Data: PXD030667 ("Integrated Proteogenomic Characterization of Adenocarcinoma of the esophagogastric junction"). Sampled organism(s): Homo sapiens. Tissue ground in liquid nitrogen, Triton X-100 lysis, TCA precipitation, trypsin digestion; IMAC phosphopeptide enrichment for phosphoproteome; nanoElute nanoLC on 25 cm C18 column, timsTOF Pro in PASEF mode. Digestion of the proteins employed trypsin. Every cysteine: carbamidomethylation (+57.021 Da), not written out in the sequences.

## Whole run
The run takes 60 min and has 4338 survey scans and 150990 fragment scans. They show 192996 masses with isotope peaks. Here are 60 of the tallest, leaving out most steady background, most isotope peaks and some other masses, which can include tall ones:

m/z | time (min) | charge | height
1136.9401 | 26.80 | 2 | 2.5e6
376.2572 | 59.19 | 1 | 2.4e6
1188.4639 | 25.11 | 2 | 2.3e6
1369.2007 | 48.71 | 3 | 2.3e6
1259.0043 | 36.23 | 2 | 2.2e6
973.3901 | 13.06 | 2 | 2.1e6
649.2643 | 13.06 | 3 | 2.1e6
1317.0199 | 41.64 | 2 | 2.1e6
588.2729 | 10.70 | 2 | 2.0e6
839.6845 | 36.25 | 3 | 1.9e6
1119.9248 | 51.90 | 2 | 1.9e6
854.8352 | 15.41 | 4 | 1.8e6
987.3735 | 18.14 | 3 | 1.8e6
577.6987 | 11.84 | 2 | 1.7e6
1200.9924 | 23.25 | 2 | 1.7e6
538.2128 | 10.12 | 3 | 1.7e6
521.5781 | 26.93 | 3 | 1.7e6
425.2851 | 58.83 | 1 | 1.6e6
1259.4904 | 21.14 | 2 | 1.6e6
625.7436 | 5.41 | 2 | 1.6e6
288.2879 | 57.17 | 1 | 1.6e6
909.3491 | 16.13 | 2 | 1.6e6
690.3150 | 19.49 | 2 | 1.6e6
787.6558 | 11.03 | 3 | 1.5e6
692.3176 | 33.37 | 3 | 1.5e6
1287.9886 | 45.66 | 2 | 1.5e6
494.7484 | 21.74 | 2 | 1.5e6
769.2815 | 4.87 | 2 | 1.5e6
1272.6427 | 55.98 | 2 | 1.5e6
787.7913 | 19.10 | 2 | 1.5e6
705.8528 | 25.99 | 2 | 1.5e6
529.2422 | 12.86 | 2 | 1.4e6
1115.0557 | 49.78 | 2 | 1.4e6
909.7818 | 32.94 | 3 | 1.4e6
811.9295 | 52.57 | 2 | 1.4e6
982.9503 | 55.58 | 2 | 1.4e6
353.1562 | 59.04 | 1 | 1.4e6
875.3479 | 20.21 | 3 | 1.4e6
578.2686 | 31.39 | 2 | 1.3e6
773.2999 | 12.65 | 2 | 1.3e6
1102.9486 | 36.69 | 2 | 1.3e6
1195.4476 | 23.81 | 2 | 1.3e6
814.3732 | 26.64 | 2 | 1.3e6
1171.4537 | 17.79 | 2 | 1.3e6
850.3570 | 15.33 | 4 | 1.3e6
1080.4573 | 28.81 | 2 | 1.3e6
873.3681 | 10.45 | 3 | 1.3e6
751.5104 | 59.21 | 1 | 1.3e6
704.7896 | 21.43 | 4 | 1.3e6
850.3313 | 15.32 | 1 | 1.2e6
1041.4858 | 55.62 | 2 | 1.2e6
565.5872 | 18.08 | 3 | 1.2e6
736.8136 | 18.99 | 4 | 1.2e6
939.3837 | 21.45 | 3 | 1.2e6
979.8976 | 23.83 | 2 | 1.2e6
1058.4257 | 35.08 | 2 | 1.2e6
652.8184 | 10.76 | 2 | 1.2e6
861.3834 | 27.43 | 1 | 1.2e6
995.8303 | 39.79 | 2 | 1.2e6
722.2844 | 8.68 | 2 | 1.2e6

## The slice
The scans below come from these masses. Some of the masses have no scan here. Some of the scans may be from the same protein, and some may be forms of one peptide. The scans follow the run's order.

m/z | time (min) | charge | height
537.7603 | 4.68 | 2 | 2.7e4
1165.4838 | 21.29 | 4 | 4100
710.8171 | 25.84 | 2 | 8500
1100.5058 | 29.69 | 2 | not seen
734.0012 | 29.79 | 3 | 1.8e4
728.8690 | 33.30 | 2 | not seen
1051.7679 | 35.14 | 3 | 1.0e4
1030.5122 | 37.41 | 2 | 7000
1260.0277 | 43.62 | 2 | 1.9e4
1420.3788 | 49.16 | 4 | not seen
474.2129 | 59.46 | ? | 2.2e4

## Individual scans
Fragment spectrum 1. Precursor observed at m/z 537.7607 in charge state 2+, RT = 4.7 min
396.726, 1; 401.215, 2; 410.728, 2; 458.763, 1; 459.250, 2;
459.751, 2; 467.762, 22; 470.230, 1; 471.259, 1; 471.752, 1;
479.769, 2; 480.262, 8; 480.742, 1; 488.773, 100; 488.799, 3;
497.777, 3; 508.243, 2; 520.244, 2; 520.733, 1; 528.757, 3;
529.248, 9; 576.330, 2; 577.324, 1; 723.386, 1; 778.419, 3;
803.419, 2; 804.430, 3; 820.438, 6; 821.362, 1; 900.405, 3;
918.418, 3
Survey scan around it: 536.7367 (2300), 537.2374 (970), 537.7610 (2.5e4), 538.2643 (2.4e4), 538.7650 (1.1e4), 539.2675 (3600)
Putative peptide: RPPRS[Phospho]PER (99%)
From: NHS-like protein 3 (NHSL3, Q9P206)
Annotated peaks:
  401.22 y3
  821.36 y6
  918.42 y7
  900.41 b7
  470.23 y4-H3PO4
  723.39 y6-H3PO4
  820.44 y7-H3PO4
  410.73 y7-H3PO4++
  576.33 b5-H3PO4
  488.77 precursor-H3PO4++
  528.76 precursor-H2O++
  529.25 precursor-NH3++

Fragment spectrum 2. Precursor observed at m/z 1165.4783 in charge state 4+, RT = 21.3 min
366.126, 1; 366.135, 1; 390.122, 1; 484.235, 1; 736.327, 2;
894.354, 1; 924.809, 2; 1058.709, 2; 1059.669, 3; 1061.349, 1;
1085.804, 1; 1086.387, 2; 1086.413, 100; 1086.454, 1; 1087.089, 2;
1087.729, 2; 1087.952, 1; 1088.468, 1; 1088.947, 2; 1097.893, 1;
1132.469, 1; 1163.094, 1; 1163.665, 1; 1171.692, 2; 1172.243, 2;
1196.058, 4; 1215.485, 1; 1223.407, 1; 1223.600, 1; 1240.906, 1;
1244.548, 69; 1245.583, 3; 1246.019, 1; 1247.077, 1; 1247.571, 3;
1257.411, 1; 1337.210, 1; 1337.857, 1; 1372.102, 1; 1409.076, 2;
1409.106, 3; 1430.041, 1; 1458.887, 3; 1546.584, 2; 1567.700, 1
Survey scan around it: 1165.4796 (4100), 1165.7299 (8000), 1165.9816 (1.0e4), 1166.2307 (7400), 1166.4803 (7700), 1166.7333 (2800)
Putative peptide: no peptide assigned

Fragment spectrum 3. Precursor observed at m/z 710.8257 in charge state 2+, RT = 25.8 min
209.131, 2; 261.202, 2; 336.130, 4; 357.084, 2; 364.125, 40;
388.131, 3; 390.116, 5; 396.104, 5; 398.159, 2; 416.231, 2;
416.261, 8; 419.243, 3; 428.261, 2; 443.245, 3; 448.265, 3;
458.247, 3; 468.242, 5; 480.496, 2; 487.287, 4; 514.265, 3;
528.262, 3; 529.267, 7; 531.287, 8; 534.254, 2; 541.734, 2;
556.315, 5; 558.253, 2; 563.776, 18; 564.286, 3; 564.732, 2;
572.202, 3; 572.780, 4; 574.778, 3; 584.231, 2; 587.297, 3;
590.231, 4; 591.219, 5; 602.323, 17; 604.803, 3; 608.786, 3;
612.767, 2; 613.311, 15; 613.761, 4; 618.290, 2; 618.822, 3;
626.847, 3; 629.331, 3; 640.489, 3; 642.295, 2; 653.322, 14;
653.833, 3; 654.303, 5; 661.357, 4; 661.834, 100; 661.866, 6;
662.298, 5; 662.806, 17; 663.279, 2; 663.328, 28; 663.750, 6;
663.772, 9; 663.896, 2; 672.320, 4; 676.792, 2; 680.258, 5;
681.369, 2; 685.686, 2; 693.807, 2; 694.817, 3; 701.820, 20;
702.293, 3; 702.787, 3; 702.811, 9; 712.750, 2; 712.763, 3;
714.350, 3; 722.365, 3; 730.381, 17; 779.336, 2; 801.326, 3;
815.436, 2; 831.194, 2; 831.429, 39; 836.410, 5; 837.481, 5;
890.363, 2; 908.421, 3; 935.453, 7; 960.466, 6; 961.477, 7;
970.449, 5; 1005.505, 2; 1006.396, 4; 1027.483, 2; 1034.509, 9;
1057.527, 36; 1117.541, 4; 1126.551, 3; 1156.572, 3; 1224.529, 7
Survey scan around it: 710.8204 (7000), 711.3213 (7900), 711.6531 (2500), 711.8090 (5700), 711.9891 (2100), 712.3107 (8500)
Putative peptide: PVS[Phospho]PETQADLQR (99%)
From: NHS-like protein 3 (NHSL3, Q9P206)
Annotated peaks:
  416.26 y3
  531.29 y4
  602.32 y5
  730.38 y6
  831.43 y7
  960.47 y8
  1057.53 y9
  529.27 y9++
  1224.53 y10
  612.77 y10++
  662.30 y11++
  364.13 b3
  890.36 b8
  514.27 y4-NH3
  1126.55 y10-H3PO4
  563.78 y10-H3PO4++
  613.31 y11-H3PO4++
  572.20 b5-H2O
  801.33 b7-H2O
  336.13 a3
  661.83 precursor-H3PO4++
  701.82 precursor-H2O++

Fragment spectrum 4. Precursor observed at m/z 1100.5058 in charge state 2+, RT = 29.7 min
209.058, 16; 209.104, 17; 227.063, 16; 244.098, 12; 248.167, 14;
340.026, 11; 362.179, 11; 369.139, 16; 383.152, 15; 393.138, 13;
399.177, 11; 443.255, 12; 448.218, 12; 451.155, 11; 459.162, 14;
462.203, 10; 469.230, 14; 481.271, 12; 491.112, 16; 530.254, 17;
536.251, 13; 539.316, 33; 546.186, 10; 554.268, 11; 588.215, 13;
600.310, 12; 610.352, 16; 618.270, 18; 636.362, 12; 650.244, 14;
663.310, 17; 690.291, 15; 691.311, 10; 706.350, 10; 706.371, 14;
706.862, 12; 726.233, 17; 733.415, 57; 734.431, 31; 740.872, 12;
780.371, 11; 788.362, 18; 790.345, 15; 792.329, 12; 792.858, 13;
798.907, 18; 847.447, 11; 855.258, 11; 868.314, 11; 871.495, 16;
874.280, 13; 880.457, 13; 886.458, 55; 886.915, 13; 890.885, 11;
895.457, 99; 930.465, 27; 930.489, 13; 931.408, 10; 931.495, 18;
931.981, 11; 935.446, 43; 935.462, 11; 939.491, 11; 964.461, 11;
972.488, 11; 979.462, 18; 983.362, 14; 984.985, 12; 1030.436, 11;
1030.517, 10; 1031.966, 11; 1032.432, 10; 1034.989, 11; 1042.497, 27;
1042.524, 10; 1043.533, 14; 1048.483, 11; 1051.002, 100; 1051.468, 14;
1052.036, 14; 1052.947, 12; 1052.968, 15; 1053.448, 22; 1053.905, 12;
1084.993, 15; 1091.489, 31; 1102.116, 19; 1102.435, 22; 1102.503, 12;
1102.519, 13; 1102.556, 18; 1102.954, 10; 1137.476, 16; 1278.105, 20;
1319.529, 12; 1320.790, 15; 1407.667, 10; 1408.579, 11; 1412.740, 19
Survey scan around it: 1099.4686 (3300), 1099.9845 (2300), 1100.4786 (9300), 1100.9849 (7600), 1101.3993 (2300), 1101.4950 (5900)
Putative peptide: DQSPPPS[Phospho]PPPSYHPPPPPTK (65%); alternatively DQSPPPSPPPS[Phospho]YHPPPPPTK (20%)
From: NHS-like protein 3 (NHSL3, Q9P206)
Annotated peaks (best match):
  539.32 y5
  636.36 y6
  733.42 y7
  706.37 y13++
  886.92 y16++
  935.45 y17++
  244.10 b2
  983.36 b9
  1102.56 y10-H2O
  600.31 y11-H2O++
  740.87 y14-H3PO4++
  886.46 y17-H3PO4++
  227.06 b2-NH3
  691.31 b7-H3PO4
  788.36 b8-H3PO4
  868.31 b8-H2O
  1091.49 precursor-H2O++
  459.16 int. PPPS[Phospho]

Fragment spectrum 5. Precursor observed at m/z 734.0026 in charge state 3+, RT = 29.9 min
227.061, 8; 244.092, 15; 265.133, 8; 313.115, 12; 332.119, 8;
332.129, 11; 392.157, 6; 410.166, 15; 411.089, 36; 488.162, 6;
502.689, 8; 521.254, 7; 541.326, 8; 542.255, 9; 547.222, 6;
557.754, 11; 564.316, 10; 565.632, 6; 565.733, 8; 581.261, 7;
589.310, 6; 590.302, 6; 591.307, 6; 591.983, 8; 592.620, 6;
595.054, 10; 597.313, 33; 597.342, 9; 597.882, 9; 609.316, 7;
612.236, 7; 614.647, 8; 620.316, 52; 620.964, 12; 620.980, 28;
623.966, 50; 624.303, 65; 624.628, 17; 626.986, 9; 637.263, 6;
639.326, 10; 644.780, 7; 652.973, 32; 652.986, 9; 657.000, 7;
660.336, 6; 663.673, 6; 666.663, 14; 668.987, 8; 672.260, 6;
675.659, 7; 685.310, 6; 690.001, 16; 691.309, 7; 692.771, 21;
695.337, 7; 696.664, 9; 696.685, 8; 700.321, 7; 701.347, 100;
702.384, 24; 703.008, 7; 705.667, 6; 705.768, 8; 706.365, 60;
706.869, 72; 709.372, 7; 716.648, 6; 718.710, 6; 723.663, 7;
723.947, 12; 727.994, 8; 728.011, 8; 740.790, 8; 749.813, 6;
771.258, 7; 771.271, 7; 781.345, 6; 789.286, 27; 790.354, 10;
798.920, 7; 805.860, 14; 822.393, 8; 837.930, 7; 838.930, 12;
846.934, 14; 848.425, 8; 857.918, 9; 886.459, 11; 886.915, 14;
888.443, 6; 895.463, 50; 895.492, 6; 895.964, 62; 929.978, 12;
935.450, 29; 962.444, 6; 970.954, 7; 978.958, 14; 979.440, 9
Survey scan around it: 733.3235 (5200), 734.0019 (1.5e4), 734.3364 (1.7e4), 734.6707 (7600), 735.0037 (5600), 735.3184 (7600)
Putative peptide: DQS[Phospho]PPPSPPPSYHPPPPPTK (65%); alternatively DQSPPPS[Phospho]PPPSYHPPPPPTK (25%)
From: NHS-like protein 3 (NHSL3, Q9P206)
Annotated peaks (best match):
  609.32 y11++
  706.37 y13++
  846.93 y16++
  895.46 y17++
  597.31 y17+++
  978.96 y18++
  652.97 y18+++
  244.09 b2
  411.09 b3
  789.29 b7
  837.93 y16-H2O++
  886.46 y17-H2O++
  929.98 y18-H3PO4++
  227.06 b2-NH3
  313.12 b3-H3PO4
  410.17 b4-H3PO4
  691.31 b7-H3PO4
  771.27 b7-H2O
  685.31 b13-H3PO4++
  701.35 precursor-H3PO4+++
  728.01 precursor-H2O+++
  542.26 int. PPPSY
  706.87 y13++ M+1
  895.96 y17++ M+1

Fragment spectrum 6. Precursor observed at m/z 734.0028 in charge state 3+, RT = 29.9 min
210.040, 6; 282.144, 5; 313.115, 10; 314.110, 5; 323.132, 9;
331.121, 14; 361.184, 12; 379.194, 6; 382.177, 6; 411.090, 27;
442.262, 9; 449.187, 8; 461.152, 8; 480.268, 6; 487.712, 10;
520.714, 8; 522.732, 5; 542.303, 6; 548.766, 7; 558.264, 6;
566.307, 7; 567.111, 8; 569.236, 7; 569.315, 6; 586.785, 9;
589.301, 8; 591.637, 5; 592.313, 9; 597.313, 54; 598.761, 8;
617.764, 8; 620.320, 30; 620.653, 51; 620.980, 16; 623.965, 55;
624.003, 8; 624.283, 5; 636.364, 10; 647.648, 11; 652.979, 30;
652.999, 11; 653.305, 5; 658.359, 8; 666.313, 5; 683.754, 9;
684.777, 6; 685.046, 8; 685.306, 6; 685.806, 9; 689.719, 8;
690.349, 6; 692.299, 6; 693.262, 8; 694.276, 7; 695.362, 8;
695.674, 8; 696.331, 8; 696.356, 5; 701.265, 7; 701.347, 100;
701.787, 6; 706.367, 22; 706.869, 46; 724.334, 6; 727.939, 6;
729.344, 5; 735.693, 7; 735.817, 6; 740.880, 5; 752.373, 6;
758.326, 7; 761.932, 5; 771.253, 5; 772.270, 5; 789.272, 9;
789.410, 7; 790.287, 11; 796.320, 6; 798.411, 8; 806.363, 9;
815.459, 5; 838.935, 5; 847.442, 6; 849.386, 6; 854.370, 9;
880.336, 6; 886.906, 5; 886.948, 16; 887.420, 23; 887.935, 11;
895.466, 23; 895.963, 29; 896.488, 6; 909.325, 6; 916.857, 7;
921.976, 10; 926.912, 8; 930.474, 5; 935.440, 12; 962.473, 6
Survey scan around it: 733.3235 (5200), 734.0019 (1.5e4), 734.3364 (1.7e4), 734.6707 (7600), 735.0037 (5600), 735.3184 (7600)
Putative peptide: DQSPPPS[Phospho]PPPSYHPPPPPTK (55%); alternatively DQS[Phospho]PPPSPPPSYHPPPPPTK (30%)
From: NHS-like protein 3 (NHSL3, Q9P206)
Annotated peaks (best match):
  442.26 y4
  636.36 y6
  706.37 y13++
  886.91 y16++
  935.44 y17++
  623.97 y17+++
  331.12 b3
  789.27 b7
  740.88 y14-H3PO4++
  685.31 b13-H3PO4++
  701.35 precursor-H3PO4+++
  685.81 b13-H3PO4++ M+1

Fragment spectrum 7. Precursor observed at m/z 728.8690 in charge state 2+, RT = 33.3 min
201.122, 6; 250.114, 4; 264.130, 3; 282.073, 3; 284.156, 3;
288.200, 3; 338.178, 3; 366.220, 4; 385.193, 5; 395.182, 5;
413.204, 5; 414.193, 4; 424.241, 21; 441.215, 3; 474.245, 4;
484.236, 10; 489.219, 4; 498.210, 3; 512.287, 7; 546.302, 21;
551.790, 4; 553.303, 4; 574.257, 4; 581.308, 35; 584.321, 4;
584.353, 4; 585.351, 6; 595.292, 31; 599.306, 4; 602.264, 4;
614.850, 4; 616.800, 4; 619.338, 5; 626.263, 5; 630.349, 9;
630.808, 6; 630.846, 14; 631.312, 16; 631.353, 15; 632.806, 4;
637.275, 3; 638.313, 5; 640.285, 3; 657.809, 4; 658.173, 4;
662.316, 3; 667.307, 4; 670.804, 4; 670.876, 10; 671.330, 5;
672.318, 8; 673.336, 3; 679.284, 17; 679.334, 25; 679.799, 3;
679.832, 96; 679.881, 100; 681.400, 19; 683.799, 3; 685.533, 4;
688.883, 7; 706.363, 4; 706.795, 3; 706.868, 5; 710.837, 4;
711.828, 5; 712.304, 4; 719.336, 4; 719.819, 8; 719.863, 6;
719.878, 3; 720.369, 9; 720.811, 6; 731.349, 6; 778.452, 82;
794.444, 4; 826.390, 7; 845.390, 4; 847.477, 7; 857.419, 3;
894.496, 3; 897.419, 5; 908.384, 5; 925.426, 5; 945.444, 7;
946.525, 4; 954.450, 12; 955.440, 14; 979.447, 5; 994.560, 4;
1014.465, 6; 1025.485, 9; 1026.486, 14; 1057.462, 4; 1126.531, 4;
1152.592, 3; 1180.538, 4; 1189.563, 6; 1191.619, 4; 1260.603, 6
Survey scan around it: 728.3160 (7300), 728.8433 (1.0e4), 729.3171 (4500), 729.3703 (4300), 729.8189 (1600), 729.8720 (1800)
Putative peptide: VPAPFS[Phospho]PPPSKPR (99%)
From: NHS-like protein 3 (NHSL3, Q9P206)
Annotated peaks:
  584.35 y5
  681.40 y6
  778.45 y7
  945.44 y8
  1189.56 y10
  595.29 y10++
  1260.60 y11
  630.81 y11++
  679.33 y12++
  512.29 b5
  679.28 b6
  1057.46 b10
  847.48 y8-H3PO4
  424.24 y8-H3PO4++
  994.56 y9-H3PO4
  546.30 y10-H3PO4++
  630.35 y12-H3PO4++
  581.31 b6-H3PO4
  632.81 b12-H2O++
  679.88 precursor-H3PO4++
  719.86 precursor-H2O++
  720.37 precursor-NH3++
  630.85 y12-H3PO4++ M+1
  631.35 y12-H3PO4++ M+2

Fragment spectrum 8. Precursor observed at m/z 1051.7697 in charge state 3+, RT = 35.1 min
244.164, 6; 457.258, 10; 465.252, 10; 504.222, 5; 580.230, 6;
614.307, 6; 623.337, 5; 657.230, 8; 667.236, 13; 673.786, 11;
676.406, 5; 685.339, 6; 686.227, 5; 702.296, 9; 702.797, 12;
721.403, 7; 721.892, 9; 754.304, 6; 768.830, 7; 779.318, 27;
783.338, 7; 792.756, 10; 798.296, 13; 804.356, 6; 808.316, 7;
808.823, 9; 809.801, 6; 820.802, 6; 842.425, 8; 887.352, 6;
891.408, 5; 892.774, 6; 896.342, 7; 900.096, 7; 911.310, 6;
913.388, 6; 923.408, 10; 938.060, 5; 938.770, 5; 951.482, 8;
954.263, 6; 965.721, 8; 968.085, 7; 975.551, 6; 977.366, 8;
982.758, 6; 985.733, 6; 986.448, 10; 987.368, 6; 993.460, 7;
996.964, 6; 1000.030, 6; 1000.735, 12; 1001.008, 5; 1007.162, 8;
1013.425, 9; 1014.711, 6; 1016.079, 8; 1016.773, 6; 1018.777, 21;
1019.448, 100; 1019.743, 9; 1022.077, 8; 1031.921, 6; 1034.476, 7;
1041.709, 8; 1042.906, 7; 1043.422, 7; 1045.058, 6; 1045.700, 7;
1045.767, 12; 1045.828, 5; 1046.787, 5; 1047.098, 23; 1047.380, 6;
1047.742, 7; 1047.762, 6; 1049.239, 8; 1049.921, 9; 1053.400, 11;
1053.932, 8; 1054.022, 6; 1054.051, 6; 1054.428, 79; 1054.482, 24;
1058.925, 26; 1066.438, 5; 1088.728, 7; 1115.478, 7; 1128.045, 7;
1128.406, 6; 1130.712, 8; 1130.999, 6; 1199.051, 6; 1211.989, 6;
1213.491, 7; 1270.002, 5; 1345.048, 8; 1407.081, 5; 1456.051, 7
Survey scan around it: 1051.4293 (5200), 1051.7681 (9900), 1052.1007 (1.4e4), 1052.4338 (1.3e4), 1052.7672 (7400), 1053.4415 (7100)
Putative peptide: none found

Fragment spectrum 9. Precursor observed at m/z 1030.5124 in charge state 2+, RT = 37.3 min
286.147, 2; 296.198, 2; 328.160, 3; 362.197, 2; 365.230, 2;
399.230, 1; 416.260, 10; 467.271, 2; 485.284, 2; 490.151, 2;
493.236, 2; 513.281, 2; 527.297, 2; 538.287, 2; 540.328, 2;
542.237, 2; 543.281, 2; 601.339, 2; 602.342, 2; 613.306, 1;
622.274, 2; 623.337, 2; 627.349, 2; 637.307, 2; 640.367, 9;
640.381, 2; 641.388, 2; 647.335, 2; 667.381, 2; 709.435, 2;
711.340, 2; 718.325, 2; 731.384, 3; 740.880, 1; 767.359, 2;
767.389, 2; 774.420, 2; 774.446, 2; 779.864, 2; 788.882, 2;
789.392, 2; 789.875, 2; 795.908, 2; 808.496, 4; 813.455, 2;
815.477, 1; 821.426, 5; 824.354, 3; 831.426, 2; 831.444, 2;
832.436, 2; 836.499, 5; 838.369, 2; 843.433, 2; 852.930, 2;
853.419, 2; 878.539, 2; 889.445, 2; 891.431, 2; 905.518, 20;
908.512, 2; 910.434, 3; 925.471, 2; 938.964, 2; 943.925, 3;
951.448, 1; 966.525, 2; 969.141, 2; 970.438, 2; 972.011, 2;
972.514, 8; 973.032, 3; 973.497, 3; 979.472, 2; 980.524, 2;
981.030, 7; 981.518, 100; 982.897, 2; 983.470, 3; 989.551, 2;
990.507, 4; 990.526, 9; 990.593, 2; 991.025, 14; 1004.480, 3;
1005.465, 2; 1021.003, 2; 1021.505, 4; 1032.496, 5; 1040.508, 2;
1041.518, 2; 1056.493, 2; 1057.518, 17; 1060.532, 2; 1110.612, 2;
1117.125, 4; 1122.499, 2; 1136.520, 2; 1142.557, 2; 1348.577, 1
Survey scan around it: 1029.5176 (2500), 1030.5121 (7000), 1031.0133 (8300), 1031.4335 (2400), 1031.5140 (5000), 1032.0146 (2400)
Compared with scan 3, this peptide measures about 639.37 Da heavier. Shared peaks include that scan's y3, y7 and y9.
Putative peptide: LQLERPVS[Phospho]PETQADLQR (90%)
From: NHS-like protein 3 (NHSL3, Q9P206)
Annotated peaks:
  416.26 y3
  831.43 y7
  1057.52 y9
  788.88 y13++
  640.38 b5
  836.50 b7
  286.15 y2-NH3
  399.23 y3-NH3
  513.28 y4-H2O
  1040.51 y9-NH3
  613.31 y11-H3PO4++
  779.86 y13-H2O++
  905.52 b8-H3PO4
  981.52 precursor-H3PO4++
  1021.51 precursor-H2O++
  832.44 y7 M+1
  1041.52 y9-NH3 M+1

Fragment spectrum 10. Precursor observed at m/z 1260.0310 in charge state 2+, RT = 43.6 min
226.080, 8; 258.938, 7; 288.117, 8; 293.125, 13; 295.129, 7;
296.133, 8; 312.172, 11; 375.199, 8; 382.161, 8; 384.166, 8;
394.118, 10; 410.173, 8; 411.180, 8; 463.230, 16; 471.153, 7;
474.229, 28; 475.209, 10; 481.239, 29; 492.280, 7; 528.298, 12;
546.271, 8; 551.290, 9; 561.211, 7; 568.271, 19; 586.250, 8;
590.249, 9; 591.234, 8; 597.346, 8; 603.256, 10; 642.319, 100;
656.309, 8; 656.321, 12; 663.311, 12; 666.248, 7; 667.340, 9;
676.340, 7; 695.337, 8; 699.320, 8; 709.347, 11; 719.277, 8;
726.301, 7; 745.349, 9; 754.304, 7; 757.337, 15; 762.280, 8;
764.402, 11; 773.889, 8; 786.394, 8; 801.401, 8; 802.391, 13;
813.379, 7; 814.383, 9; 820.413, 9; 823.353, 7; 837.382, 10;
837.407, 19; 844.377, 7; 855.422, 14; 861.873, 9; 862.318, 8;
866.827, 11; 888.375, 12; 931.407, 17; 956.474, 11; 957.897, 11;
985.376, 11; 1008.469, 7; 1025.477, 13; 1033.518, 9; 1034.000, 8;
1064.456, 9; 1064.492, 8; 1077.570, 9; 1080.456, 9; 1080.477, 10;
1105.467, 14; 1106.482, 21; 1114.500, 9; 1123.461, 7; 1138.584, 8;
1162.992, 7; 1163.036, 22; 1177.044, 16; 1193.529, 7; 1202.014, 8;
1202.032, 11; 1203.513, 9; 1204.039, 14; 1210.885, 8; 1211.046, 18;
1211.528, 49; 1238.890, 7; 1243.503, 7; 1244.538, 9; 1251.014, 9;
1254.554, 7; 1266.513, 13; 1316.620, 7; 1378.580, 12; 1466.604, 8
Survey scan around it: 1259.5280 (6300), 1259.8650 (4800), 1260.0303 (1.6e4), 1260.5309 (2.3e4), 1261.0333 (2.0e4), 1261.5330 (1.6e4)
Putative peptide: S[Phospho]PGASVSSSLTSLCSSSSDPAPSDR (90%); alternatively SPGAS[Phospho]VSSSLTSLCSSSSDPAPSDR (5%)
From: NHS-like protein 3 (NHSL3, Q9P206)
Annotated peaks (best match):
  474.23 y4
  642.32 y6
  757.34 y7
  844.38 y8
  931.41 y9
  1105.47 y11
  1378.58 y13
  666.25 b7
  1254.55 b13
  481.24 b6-H3PO4
  561.21 b6-H2O
  568.27 b7-H3PO4
  855.42 b10-H3PO4
  956.47 b11-H3PO4
  1123.46 b12-H2O
  1316.62 b14-H3PO4
  1211.05 precursor-H3PO4++
  1251.01 precursor-H2O++

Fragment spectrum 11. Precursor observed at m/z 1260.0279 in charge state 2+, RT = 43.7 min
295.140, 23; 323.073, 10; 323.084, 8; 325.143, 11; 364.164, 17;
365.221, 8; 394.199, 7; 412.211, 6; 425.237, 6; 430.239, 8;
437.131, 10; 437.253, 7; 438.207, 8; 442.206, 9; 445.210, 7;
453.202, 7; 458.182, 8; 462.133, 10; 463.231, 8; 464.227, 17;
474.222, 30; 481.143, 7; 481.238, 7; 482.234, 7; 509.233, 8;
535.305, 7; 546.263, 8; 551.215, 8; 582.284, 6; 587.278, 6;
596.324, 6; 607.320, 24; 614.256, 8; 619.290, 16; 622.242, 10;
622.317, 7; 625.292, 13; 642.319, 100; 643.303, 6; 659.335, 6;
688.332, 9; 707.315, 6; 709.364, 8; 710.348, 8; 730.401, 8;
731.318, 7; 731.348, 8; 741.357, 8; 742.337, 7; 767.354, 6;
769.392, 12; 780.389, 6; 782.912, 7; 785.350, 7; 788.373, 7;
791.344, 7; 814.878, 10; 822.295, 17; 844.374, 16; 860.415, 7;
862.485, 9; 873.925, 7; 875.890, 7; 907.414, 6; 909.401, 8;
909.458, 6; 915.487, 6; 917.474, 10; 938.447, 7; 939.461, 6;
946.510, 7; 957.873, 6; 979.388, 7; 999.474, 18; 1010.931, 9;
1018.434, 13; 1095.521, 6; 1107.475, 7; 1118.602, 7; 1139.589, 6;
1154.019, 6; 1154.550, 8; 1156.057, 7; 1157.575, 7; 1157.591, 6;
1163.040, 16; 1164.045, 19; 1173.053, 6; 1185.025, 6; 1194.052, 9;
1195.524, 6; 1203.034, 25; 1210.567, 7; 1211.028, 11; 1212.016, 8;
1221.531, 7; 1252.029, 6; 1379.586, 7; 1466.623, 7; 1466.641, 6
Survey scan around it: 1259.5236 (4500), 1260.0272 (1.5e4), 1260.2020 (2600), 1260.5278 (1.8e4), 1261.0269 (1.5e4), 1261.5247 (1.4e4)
The same precursor as scan 10 and at about the same time. Shared peaks include that scan's y4, y6 and y8.
Putative peptide: S[Phospho]PGASVSSSLTSLCSSSSDPAPSDR (85%); alternatively other (15%)
From: NHS-like protein 3 (NHSL3, Q9P206)
Annotated peaks:
  474.22 y4
  642.32 y6
  844.37 y8
  1018.43 y10
  625.29 y6-NH3
  295.14 b4-H3PO4
  462.13 b5-H2O
  481.24 b6-H3PO4
  742.34 b9-H3PO4
  822.30 b9-H2O
  1211.03 precursor-H3PO4++

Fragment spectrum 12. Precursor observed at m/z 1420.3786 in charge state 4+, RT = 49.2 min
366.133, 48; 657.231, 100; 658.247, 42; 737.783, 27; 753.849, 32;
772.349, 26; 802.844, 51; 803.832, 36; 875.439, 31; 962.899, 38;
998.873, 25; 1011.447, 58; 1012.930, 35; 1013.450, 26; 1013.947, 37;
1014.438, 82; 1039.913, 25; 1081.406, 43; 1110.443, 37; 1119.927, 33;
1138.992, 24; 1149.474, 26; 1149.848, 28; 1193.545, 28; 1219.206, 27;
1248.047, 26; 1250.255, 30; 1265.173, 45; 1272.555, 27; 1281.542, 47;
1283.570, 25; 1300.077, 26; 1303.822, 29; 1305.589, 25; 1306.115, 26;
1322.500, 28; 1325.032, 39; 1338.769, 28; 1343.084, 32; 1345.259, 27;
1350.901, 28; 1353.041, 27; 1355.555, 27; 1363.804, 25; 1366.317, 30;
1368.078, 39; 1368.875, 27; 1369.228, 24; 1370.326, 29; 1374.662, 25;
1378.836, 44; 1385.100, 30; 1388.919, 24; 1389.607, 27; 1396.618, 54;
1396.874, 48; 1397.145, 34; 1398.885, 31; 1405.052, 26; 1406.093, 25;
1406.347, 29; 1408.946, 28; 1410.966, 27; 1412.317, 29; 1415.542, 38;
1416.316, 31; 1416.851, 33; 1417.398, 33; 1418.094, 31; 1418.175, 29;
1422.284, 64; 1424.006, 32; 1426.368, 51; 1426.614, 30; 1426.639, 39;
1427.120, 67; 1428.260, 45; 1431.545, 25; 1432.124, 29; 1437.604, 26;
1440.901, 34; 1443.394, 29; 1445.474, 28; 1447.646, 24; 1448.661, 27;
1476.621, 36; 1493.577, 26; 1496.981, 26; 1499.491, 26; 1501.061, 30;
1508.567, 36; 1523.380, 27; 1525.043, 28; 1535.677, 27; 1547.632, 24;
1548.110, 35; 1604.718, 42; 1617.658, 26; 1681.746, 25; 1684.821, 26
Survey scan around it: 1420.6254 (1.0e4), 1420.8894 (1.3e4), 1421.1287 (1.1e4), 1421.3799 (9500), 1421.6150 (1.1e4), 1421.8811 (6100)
Putative peptide: no peptide assigned

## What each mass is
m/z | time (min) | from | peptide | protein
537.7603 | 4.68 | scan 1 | RPPRS[Phospho]PER | NHSL3
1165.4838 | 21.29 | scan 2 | unassigned | -
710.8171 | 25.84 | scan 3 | PVS[Phospho]PETQADLQR | NHSL3
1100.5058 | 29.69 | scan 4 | DQSPPPS[Phospho]PPPSYHPPPPPTK (site uncertain) | NHSL3
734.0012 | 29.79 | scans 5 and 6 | DQS[Phospho]PPPSPPPSYHPPPPPTK (site uncertain) | NHSL3
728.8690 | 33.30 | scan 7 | VPAPFS[Phospho]PPPSKPR | NHSL3
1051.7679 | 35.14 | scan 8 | unassigned | -
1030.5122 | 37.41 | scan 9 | LQLERPVS[Phospho]PETQADLQR | NHSL3
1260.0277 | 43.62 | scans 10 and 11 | S[Phospho]PGASVSSSLTSLCSSSSDPAPSDR (site uncertain) | NHSL3
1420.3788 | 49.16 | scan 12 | unassigned | -
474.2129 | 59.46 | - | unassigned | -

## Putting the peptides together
- Scans 1, 3, 4, 5, 6, 7, 9, 10 and 11: 6 peptides of NHS-like protein 3 (NHSL3, Q9P206). These scans cover residues 510-517, 562-586, 607-619, 667-686 and 922-938 of its 1035 residues.